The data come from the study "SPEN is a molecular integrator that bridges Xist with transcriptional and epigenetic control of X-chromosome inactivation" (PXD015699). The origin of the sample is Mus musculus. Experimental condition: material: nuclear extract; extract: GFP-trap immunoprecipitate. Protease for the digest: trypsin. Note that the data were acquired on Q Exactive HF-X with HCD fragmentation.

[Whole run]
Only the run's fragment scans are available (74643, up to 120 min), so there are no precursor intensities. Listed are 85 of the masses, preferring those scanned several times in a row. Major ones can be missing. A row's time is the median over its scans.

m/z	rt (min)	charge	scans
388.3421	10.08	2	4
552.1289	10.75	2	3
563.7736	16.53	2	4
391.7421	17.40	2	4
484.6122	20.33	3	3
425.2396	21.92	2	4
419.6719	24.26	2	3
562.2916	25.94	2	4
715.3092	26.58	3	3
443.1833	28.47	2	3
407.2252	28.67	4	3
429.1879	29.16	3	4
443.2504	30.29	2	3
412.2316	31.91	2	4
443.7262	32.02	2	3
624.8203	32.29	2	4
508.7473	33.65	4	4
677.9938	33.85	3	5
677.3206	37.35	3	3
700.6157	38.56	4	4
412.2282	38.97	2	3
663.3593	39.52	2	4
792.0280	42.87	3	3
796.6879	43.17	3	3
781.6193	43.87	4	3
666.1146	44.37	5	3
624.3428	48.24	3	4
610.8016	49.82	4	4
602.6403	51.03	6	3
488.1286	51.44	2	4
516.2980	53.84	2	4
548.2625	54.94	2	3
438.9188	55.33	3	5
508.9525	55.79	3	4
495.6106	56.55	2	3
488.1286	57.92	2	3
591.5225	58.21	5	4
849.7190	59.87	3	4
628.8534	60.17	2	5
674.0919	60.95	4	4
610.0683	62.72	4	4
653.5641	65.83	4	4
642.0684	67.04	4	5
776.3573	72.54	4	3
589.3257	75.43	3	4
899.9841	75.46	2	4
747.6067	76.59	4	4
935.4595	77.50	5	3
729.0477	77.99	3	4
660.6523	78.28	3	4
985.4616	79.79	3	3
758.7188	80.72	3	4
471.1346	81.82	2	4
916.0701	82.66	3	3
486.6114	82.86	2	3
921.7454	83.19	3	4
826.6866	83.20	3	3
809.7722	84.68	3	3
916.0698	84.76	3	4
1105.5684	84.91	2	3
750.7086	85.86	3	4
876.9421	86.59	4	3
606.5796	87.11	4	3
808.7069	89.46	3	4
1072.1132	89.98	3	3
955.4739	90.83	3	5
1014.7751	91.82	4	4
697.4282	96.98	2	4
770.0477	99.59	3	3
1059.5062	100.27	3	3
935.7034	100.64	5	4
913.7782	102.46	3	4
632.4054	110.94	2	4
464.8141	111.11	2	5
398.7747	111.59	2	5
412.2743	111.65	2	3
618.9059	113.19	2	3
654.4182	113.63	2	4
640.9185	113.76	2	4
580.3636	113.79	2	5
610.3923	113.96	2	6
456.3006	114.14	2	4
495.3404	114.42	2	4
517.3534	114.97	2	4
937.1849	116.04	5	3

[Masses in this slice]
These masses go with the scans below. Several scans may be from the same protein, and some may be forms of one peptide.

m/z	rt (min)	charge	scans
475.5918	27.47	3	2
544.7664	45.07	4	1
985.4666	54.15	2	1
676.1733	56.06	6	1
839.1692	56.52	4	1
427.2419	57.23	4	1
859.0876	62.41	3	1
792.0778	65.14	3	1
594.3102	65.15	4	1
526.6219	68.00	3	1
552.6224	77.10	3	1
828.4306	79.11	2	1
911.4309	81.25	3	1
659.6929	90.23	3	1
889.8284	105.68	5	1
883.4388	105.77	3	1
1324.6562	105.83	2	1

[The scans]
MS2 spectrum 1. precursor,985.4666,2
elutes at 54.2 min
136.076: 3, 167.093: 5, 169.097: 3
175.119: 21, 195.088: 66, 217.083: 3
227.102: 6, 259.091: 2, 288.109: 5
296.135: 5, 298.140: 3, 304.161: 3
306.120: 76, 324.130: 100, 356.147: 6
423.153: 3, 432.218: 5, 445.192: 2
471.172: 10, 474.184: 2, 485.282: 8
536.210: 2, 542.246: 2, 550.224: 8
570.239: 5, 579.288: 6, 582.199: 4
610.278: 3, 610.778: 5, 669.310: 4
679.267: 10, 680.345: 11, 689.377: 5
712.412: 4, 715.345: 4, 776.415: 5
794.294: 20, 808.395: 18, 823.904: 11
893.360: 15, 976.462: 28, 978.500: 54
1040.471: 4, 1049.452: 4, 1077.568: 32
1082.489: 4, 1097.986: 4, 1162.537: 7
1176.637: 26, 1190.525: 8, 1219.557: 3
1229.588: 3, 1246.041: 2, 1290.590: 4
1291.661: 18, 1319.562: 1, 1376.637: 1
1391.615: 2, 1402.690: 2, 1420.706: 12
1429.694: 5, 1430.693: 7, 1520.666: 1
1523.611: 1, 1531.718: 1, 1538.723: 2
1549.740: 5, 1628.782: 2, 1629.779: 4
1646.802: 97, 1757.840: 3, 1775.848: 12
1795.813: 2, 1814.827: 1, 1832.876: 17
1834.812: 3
Fragment ions:
mz,ion
175.12,y1
304.16,y2
432.22,y3
579.29,y4
808.40,y6
978.50,y8
1077.57,y9
1176.64,y10
1291.66,y11
1420.71,y12
1549.74,y13
1646.80,y14
823.90,y14²⁺
1775.85,y15
1832.88,y16
195.09,b2
324.13,b3
550.22,b5
679.27,b6
794.29,b7
893.36,b8
1049.45,b10
1162.54,b11
1290.59,b12
1538.72,b14
1795.81,b16
1402.69,y12-H2O
1628.78,y14-H2O
1629.78,y14-NH3
1757.84,y15-H2O
306.12,b3-H2O
167.09,a2
296.14,a3
976.46,parent-H2O²⁺
227.10,internal EP
259.09,internal EE
356.15,internal EPE
471.17,internal PEED
570.24,internal PEEDV
669.31,internal PEEDVV
Assignment: HGEPEEDVVGLQTFQER (99%)

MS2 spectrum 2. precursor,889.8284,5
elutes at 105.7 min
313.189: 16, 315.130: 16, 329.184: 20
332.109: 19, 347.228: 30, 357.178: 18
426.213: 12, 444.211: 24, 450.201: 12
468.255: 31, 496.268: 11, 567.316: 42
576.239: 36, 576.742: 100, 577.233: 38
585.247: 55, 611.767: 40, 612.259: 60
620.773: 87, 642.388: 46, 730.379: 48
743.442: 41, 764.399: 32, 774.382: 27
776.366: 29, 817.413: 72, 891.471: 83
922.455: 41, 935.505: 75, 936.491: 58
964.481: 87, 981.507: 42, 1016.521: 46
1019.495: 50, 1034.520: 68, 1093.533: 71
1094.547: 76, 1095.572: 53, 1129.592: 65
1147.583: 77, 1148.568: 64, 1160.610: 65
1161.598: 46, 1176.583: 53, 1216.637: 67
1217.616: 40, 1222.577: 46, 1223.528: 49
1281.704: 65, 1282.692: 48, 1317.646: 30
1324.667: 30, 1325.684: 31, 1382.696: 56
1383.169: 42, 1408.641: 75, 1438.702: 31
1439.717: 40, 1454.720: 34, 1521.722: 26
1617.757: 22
Fragment ions:
mz,ion
450.20,y4
935.51,y8
468.26,y8²⁺
1454.72,y13
1617.76,y14
1094.55,y19²⁺
1216.64,y21²⁺
1324.67,y23²⁺
1438.70,y25²⁺
585.25,b10²⁺
620.77,b11²⁺
576.24,b10-H2O²⁺
576.74,b10-NH3²⁺
1223.53,b11-NH3
611.77,b11-H2O²⁺
612.26,b11-NH3²⁺
315.13,internal QDA
329.18,internal ISQ
332.11,internal DSE
357.18,internal QLD
444.21,internal SQLD
Assignment: QYSHHSSVQDAISQLDSELMDITKLYGEFADPFKLAECK selected as M+1 (90%)

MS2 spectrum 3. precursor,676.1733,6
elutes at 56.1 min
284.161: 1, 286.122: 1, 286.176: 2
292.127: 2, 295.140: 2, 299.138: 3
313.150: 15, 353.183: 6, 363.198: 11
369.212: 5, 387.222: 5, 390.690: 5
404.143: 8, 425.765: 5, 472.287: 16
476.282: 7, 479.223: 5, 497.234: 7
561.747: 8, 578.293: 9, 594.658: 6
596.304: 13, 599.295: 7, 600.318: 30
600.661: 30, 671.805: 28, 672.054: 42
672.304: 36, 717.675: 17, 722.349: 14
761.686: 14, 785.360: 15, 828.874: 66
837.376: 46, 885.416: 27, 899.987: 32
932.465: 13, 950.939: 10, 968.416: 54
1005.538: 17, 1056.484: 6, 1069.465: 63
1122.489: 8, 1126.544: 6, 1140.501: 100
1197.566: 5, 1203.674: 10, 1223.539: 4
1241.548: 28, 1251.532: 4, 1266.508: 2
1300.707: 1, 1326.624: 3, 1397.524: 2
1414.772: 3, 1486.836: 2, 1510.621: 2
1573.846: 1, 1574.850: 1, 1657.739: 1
Fragment ions:
mz,ion
932.47,y7
1126.54,y9
599.30,y10²⁺
1326.62,y11
785.36,y13²⁺
828.87,y14²⁺
885.42,y15²⁺
950.94,y16²⁺
672.30,y17³⁺
1056.48,y18²⁺
284.16,internal PSV
295.14,internal PQS-H2O
313.15,internal PQS
387.22,internal VLSS
497.23,internal PQSPS
596.30,internal PQSPSV
Assignment: AAPQSPSVPKKPGPPVLSSDPNMLSNEEAGHHFEQMLK (90%)

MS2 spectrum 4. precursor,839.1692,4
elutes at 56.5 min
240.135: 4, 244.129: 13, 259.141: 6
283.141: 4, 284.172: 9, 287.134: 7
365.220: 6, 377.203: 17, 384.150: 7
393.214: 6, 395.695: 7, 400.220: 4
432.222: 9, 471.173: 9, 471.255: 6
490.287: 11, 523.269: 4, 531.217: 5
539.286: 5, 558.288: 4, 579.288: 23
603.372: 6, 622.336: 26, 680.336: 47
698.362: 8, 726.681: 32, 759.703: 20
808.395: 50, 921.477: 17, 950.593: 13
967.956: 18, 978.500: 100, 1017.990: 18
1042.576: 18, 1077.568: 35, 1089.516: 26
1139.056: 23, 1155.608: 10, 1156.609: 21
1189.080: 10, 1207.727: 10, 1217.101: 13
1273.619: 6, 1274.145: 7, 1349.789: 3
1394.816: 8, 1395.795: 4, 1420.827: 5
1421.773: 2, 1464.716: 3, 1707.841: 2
Relative to scan 1, this peptide measures about 1383.73 Da heavier. Shared peaks include scan 1's y3, y4, y6, y8 and y9.
Fragment ions:
mz,ion
432.22,y3
579.29,y4
680.34,y5
808.40,y6
921.48,y7
978.50,y8
1077.57,y9
539.29,y9²⁺
244.13,b2
1089.52,b19²⁺
726.68,b19³⁺
1139.06,b20²⁺
759.70,b20³⁺
1217.10,b22²⁺
287.13,y2-NH3
395.70,y6-H2O²⁺
283.14,internal PQG
400.22,internal GLQT
471.17,internal PEED
Assignment: KDPQGLGLHFYKHGEPEEDVVGLQTFQER (90%)

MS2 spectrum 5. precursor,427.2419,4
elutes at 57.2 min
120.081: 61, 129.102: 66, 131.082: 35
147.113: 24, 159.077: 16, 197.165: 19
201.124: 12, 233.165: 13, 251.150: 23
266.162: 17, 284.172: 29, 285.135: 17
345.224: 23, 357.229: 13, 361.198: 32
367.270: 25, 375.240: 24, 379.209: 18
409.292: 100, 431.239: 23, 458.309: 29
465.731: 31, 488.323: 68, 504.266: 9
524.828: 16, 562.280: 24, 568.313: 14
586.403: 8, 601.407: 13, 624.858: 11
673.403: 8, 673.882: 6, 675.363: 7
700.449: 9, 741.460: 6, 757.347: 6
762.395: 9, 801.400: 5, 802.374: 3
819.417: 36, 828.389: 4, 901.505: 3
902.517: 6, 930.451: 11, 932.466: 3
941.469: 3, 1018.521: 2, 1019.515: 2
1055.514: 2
Fragment ions:
mz,ion
147.11,y1
284.17,y2
431.24,y3
562.28,y4
675.36,y5
762.40,y6
819.42,y7
1018.52,y9
375.24,b3
488.32,b4
601.41,b5
129.10,y1-H2O
266.16,y2-H2O
801.40,y7-H2O
930.45,y8-NH3
465.73,y8-NH3²⁺
357.23,b3-H2O
741.46,b7-H2O
131.08,internal SA-CO
159.08,internal SA
201.12,internal LS
285.14,internal FH
120.08,immonium F
Assignment: KFVLLSAQGSLMFHK (99%)
Likely interfering peptide: HLQLAIRNDEELNKLLGR (5+, m/z 427.24): b2 251.15, y3 345.22, b3 379.21, y4 458.31, y5 586.40, y6 700.45

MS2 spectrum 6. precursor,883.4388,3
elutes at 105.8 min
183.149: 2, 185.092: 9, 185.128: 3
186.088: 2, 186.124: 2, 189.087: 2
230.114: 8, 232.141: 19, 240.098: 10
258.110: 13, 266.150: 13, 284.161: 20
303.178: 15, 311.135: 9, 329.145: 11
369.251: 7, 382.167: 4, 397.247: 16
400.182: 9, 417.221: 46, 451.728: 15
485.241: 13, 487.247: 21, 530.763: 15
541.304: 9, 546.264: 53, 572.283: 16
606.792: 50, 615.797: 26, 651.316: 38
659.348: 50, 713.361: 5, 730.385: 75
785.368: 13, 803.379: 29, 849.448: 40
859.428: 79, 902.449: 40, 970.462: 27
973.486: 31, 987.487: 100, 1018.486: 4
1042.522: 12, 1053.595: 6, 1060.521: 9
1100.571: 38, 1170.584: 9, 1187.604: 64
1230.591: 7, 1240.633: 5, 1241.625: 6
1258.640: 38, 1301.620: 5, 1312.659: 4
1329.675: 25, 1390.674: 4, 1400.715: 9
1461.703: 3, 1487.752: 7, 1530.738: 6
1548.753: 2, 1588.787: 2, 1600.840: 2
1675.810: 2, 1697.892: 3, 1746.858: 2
Fragment ions:
mz,ion
232.14,y2
303.18,y3
417.22,y4
546.26,y5
659.35,y6
730.39,y7
859.43,y8
987.49,y9
1100.57,y10
1187.60,y11
1258.64,y12
1329.68,y13
1400.72,y14
1487.75,y15
1588.79,y16
1746.86,y18
185.09,b2
284.16,b3
397.25,b4
541.30,b6
803.38,b8
902.45,b9
973.49,b10
1060.52,b11
1390.67,b15
1461.70,b16
1548.75,b17
713.36,y7-NH3
970.46,y9-NH3
485.24,y9-H2O²⁺
1170.58,y11-NH3
1240.63,y12-H2O
1312.66,y13-NH3
266.15,b3-H2O
785.37,b8-H2O
1230.59,b13-H2O
1301.62,b14-H2O
1530.74,b17-H2O
369.25,a4
185.13,internal AL
186.09,internal NA
189.09,internal ST
230.11,internal SAA
240.10,internal QE-H2O
258.11,internal QE
311.14,internal QEA-H2O
329.15,internal QEA
1241.63,y12-H2O M+1
Assignment: PSVLGSMMVASTSAAASLQEALENAGR (99%)

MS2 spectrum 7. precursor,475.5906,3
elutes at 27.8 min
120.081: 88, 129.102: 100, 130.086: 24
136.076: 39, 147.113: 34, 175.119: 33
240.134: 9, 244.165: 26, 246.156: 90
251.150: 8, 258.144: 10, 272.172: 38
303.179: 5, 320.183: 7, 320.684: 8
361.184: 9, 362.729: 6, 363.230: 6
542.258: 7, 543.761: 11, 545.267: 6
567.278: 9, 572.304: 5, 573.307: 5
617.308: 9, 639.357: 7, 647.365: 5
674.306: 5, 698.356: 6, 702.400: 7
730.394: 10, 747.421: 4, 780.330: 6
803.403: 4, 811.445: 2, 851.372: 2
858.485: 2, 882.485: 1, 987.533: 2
Fragment ions:
mz,ion
147.11,y1
567.28,y4
647.37,y10²⁺
617.31,b5
730.39,b6
858.49,b7
987.53,b8
129.10,y1-H2O
130.09,y1-NH3
258.14,y2-NH3
702.40,a6
136.08,immonium Y
Assignment: MLRESLKEYQK (99%)

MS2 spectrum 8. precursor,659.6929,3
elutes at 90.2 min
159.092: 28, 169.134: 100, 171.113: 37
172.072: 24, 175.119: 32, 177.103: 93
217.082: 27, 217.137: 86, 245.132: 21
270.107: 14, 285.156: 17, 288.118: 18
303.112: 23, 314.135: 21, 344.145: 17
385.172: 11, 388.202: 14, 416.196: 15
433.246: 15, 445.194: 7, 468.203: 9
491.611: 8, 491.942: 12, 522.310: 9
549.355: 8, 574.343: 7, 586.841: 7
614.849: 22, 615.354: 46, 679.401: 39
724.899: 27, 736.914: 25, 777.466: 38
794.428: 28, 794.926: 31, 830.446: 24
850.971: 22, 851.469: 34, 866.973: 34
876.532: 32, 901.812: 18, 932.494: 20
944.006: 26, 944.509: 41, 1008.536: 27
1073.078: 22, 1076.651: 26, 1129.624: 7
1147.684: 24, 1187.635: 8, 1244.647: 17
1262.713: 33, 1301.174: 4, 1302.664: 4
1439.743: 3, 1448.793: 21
Fragment ions:
mz,ion
549.36,y4
777.47,y6
876.53,y7
1076.65,y9
1147.68,y10
574.34,y10²⁺
1262.71,y11
1448.79,y12
724.90,y12²⁺
866.97,y15²⁺
932.49,y16²⁺
245.13,b2
416.20,b4
217.14,a2
388.20,a4
285.16,internal GNI
303.11,internal MGN
159.09,immonium W
Assignment: IMGNIWDASLVVERVFK (99%)

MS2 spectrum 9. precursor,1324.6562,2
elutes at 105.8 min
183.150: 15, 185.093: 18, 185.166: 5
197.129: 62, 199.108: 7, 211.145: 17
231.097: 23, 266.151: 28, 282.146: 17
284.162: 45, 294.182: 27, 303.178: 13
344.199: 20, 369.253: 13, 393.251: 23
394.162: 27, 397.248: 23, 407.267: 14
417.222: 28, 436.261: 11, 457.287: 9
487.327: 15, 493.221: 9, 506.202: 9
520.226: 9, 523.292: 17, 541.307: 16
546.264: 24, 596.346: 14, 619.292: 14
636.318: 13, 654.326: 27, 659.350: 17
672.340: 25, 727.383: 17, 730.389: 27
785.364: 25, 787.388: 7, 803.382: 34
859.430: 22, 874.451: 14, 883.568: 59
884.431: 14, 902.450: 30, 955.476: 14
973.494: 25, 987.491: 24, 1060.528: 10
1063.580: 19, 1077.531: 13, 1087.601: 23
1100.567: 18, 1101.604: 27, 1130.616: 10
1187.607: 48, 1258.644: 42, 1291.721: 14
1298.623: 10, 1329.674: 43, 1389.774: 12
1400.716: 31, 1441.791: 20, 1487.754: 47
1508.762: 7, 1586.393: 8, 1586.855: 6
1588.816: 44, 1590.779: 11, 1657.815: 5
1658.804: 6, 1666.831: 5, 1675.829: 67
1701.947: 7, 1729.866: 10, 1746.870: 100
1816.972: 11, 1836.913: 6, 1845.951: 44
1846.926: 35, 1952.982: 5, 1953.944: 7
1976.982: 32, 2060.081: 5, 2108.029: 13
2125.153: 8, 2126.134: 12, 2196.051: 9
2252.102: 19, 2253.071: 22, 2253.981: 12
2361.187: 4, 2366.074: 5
The same neutral mass as scan 6, in a different charge state and at about the same time. Recurring here: that scan's y10, y11, y12, y13, y14, y15, y16 and y18.
Fragment ions:
mz,ion
303.18,y3
417.22,y4
546.26,y5
659.35,y6
730.39,y7
859.43,y8
987.49,y9
1100.57,y10
1187.61,y11
1258.64,y12
1329.67,y13
1400.72,y14
1487.75,y15
1588.82,y16
1675.83,y17
1746.87,y18
1845.95,y19
1976.98,y20
2108.03,y21
2252.10,y23
185.09,b2
284.16,b3
397.25,b4
541.31,b6
672.34,b7
803.38,b8
902.45,b9
973.49,b10
1060.53,b11
1657.82,y17-H2O
1658.80,y17-NH3
266.15,b3-H2O
436.26,b5-H2O
523.29,b6-H2O
654.33,b7-H2O
785.36,b8-H2O
884.43,b9-H2O
955.48,b10-H2O
369.25,a4
874.45,a9
Assignment: PSVLGSMMVASTSAAASLQEALENAGR (90%); else SPVLGSMMVASTSAAASLQEALENAGR (5%)
The peaks leave doubt about the order of one residue pair.

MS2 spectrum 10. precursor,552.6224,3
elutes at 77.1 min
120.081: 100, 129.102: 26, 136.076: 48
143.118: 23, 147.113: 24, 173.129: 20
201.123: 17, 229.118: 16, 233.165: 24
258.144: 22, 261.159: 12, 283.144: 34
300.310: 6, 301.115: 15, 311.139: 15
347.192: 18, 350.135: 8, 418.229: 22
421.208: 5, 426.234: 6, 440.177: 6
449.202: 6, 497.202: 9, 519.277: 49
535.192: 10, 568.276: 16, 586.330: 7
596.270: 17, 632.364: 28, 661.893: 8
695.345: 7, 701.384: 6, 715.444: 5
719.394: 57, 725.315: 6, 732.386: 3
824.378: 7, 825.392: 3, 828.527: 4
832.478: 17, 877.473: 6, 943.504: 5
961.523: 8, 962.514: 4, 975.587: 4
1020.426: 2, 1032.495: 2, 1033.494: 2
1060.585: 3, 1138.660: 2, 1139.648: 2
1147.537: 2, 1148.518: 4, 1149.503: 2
Fragment ions:
mz,ion
147.11,y1
347.19,y3
418.23,y4
519.28,y5
632.36,y6
719.39,y7
832.48,y8
961.52,y9
1060.59,y10
311.14,b2
440.18,b3
497.20,b4
596.27,b5
695.35,b6
824.38,b7
129.10,y1-H2O
258.14,y2-H2O
701.38,y7-H2O
943.50,y9-H2O
283.14,a2
568.28,a5
173.13,internal LS-CO
201.12,internal LS
229.12,internal VE
350.14,internal YEG
449.20,internal YEGV
120.08,immonium F
136.08,immonium Y
Assignment: FYEGVVELSLTAAEK (99%)

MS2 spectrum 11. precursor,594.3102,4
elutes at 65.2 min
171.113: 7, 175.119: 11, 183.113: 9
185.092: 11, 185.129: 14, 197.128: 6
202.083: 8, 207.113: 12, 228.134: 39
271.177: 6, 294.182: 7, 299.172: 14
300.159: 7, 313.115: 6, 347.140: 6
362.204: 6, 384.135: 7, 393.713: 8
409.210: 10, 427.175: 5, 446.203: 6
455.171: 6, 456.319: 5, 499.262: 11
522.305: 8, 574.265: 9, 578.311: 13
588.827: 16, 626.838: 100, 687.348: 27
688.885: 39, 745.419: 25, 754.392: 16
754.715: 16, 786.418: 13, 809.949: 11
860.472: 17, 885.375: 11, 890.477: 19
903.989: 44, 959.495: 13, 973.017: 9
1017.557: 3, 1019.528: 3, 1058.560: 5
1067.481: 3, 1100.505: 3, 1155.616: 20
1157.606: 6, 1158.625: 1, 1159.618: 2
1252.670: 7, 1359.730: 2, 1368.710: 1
Fragment ions:
mz,ion
175.12,y1
522.31,y4
588.83,y9²⁺
688.89,y11²⁺
809.95,y13²⁺
860.47,y14²⁺
903.99,y15²⁺
185.13,b2
885.38,b8
1159.62,y9-NH3
1359.73,y11-NH3
1067.48,b10-H2O
384.14,internal DMH
455.17,internal ADMH
Assignment: LADMHSTEISLQQRLEYIAR (99%)

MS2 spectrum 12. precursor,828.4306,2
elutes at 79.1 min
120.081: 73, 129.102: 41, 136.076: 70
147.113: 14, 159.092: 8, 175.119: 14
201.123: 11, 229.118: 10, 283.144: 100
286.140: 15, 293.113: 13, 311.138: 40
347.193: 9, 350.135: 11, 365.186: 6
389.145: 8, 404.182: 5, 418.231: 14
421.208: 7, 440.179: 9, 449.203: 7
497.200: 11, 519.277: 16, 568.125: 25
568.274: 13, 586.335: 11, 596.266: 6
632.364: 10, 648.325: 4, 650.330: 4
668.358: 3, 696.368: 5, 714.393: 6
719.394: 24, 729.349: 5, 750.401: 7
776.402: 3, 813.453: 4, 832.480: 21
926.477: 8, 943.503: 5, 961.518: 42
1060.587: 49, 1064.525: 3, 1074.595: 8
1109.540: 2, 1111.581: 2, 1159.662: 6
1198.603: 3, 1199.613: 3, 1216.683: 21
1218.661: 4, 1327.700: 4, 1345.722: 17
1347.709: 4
Same neutral mass as scan 10, at another charge, but 2 min later. Shared peaks include scan 10's y3, y4, y5, y6, y7, y8, y9 and y10.
Fragment ions:
mz,ion
147.11,y1
347.19,y3
418.23,y4
519.28,y5
632.36,y6
719.39,y7
832.48,y8
961.52,y9
1060.59,y10
1159.66,y11
1216.68,y12
1345.72,y13
311.14,b2
440.18,b3
497.20,b4
596.27,b5
129.10,y1-H2O
943.50,y9-H2O
1327.70,y13-H2O
283.14,a2
568.27,a5
201.12,internal LS
229.12,internal VE
286.14,internal EGV
293.11,internal YE
350.14,internal YEG
449.20,internal YEGV
120.08,immonium F
136.08,immonium Y
Assignment: FYEGVVELSLTAAEK (99%)

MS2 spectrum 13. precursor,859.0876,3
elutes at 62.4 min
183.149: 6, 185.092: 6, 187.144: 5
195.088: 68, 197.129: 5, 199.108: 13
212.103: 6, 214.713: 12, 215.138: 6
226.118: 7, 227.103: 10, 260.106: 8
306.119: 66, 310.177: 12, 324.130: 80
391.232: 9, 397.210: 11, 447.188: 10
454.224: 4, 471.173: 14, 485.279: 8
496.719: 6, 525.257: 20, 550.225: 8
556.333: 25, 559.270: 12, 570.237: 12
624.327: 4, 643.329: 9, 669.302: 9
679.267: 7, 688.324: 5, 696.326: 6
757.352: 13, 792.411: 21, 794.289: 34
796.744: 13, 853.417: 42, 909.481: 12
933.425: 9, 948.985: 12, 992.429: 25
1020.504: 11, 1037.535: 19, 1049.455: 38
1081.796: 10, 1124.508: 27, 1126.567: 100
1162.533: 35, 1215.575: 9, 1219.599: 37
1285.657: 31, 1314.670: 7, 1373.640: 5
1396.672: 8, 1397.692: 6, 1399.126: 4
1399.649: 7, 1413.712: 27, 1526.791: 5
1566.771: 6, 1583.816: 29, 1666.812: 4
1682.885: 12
Compared with scan 1, this peptide measures about 605.32 Da heavier. Recurring here: scan 1's b2, b3, b5, b6, b7, b10 and b11. Moved by the same mass: scan 1's y2 to 909.48 (y7 here), y3 to 1037.54 (y8 here), y6 to 1413.71 (y11 here), y8 to 1583.82 (y13 here), y9 to 1682.89 (y14 here).
Fragment ions:
mz,ion
310.18,y2
397.21,y3
199.11,y3²⁺
624.33,y5
909.48,y7
1037.54,y8
1285.66,y10
643.33,y10²⁺
1413.71,y11
1526.79,y12
1583.82,y13
792.41,y13²⁺
1682.89,y14
948.99,y16²⁺
1126.57,y19²⁺
1219.60,y21²⁺
195.09,b2
324.13,b3
550.23,b5
679.27,b6
794.29,b7
447.19,b8²⁺
992.43,b9
496.72,b9²⁺
1049.46,b10
1162.53,b11
696.33,b13²⁺
1020.50,y8-NH3
1396.67,y11-NH3
1566.77,y13-NH3
306.12,b3-H2O
1373.64,b13-H2O
853.42,parent-NH3³⁺
227.10,internal EP
471.17,internal PEED
570.24,internal PEEDV
Assignment: HGEPEEDVVGLQTFQERLNSYK (99%)

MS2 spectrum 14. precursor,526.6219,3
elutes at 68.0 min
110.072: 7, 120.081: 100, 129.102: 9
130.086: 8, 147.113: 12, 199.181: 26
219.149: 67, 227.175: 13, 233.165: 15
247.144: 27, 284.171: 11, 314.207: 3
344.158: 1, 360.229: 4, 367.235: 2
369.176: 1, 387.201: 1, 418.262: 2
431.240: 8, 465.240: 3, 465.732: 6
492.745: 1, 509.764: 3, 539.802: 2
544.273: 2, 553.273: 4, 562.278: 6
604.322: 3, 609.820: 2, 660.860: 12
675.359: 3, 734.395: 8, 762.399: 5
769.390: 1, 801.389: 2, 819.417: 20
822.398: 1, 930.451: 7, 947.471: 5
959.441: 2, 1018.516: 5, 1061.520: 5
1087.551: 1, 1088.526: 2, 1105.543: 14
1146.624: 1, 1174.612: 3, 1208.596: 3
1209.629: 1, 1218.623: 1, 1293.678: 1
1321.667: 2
Relative to scan 5, the neutral mass is about 128.09 Da lighter. Recurring here: scan 5's y1, y2, y3, y4, y5, y6, y7 and y9. Moved by the same mass: scan 5's b3 to 247.14 (b2 here), b4 to 360.23 (b3 here).
Fragment ions:
mz,ion
147.11,y1
284.17,y2
431.24,y3
562.28,y4
675.36,y5
762.40,y6
819.42,y7
947.47,y8
1018.52,y9
509.76,y9²⁺
1105.54,y10
553.27,y10²⁺
1218.62,y11
609.82,y11²⁺
247.14,b2
360.23,b3
129.10,y1-H2O
130.09,y1-NH3
930.45,y8-NH3
465.24,y8-H2O²⁺
465.73,y8-NH3²⁺
1087.55,y10-H2O
1088.53,y10-NH3
544.27,y10-H2O²⁺
219.15,a2
199.18,internal LL-CO
227.18,internal LL
314.21,internal LLS
344.16,internal SAQG
110.07,immonium H
120.08,immonium F
Assignment: FVLLSAQGSLMFHK (99%)

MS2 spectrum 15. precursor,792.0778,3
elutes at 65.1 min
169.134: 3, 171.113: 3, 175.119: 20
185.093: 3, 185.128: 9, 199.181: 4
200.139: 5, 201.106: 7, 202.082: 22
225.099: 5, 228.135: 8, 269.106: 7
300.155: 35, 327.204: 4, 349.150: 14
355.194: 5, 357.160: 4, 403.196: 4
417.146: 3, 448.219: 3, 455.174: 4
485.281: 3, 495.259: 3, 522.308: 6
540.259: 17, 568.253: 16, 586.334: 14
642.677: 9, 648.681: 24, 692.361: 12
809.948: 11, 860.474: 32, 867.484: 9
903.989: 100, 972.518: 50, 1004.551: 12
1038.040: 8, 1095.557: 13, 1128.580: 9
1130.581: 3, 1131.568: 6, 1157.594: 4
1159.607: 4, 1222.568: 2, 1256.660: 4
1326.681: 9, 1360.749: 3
The same neutral mass as scan 11, in a different charge state and at about the same time. The peaks in common include that scan's b2, y1, y4, y13²⁺, y14²⁺ and y15²⁺.
Fragment ions:
mz,ion
175.12,y1
522.31,y4
809.95,y13²⁺
860.47,y14²⁺
903.99,y15²⁺
972.52,y16²⁺
1038.04,y17²⁺
692.36,y17³⁺
1095.56,y18²⁺
185.13,b2
300.16,b3
568.25,b5
540.26,a5
225.10,internal HS
269.11,internal MH
455.17,internal ADMH
Assignment: LADMHSTEISLQQRLEYIAR (90%)

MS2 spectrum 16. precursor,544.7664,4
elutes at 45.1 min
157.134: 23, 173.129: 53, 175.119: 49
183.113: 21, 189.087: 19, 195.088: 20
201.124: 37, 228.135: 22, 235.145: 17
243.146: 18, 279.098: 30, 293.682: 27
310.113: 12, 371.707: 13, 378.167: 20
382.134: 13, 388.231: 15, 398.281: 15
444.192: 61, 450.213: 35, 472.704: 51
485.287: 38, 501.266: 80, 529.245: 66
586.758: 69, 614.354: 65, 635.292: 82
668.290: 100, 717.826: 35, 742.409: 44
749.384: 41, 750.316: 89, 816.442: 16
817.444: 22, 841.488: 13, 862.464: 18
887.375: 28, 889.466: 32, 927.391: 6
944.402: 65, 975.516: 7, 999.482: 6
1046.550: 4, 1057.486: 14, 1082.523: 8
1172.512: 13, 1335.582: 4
Fragment ions:
mz,ion
175.12,y1
450.21,y4
635.29,y6
750.32,y7
887.38,y8
444.19,y8²⁺
944.40,y9
472.70,y9²⁺
1057.49,y10
529.25,y10²⁺
1172.51,y11
586.76,y11²⁺
1335.58,y12
668.29,y12²⁺
717.83,y13²⁺
501.27,b5
614.35,b6
742.41,b7
371.71,b7²⁺
189.09,a2
195.09,internal GH
228.14,internal QV
279.10,internal YD
310.11,internal GHD
378.17,internal VYD
Assignment: SEKGVIQVYDLGHDGQGMSR (99%)

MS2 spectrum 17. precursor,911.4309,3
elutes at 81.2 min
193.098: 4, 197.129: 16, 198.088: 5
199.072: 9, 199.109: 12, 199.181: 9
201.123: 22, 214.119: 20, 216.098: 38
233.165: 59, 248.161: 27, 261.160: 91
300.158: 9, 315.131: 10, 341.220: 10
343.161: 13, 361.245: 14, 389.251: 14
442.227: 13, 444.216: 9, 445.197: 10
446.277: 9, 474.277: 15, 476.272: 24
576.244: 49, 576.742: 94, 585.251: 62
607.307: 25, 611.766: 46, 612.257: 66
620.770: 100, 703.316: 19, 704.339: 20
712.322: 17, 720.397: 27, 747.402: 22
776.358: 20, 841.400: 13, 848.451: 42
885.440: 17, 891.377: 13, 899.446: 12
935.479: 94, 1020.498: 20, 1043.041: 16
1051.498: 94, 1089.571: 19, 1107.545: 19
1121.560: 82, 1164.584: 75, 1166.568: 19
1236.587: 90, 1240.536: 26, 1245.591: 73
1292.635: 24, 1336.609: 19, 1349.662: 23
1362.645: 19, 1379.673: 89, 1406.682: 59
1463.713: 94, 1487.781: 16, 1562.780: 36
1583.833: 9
Fragment ions:
mz,ion
248.16,y2
361.25,y3
476.27,y4
607.31,y5
720.40,y6
1051.50,y9
1164.58,y10
1292.64,y11
1379.67,y12
585.25,b10²⁺
1240.54,b11
620.77,b11²⁺
841.40,b15²⁺
1362.65,y12-NH3
576.24,b10-H2O²⁺
576.74,b10-NH3²⁺
611.77,b11-H2O²⁺
612.26,b11-NH3²⁺
712.32,b13-NH3²⁺
198.09,internal SQ-H2O
201.12,internal IS
216.10,internal SQ
300.16,internal DAI
315.13,internal QDA
343.16,internal VQD
Assignment: QYSHHSSVQDAISQLDSELMDITK (90%)
Likely interfering peptide: LFVGGLDWSTTQETLR (2+, m/z 911.97): b2 261.16, y3 389.25, y6 747.40, y7 848.45, y8 935.48, y9 1121.56, y10 1236.59, y11 1349.66, y13 1463.71, y14 1562.78

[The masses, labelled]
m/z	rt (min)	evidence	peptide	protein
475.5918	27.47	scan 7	MLRESLKEYQK	Nup155
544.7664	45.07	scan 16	SEKGVIQVYDLGHDGQGMSR	Nup155
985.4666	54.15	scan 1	HGEPEEDVVGLQTFQER	Nup155
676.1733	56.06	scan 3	AAPQSPSVPKKPGPPVLSSDPNMLSNEEAGHHFEQMLK	Nup155
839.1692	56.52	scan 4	KDPQGLGLHFYKHGEPEEDVVGLQTFQER	Nup155
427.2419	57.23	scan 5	KFVLLSAQGSLMFHK	Nup155
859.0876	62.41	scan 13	HGEPEEDVVGLQTFQERLNSYK	Nup155
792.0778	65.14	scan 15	LADMHSTEISLQQRLEYIAR	Nup155
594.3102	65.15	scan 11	LADMHSTEISLQQRLEYIAR	Nup155
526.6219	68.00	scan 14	FVLLSAQGSLMFHK	Nup155
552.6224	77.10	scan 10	FYEGVVELSLTAAEK	Nup155
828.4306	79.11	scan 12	FYEGVVELSLTAAEK	Nup155
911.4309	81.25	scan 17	QYSHHSSVQDAISQLDSELMDITK	Nup155
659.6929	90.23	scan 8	IMGNIWDASLVVERVFK	Nup155
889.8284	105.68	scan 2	QYSHHSSVQDAISQLDSELMDITKLYGEFADPFKLAECK selected as M+1	Nup155
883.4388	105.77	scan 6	PSVLGSMMVASTSAAASLQEALENAGR	Nup155
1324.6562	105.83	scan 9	PSVLGSMMVASTSAAASLQEALENAGR	Nup155

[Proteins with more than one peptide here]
- Scans 1, 2, 3, 4, 5, 6, 7, 8, 9, 10, 11, 12, 13, 14, 15, 16 and 17: 14 peptides of Nuclear pore complex protein Nup155 (Nup155, Q99P88). These scans cover residues 2-28, 295-314, 499-513, 673-689, 896-906, 925-973, 988-1025, 1101-1120 and 1164-1202 of its 1391 residues.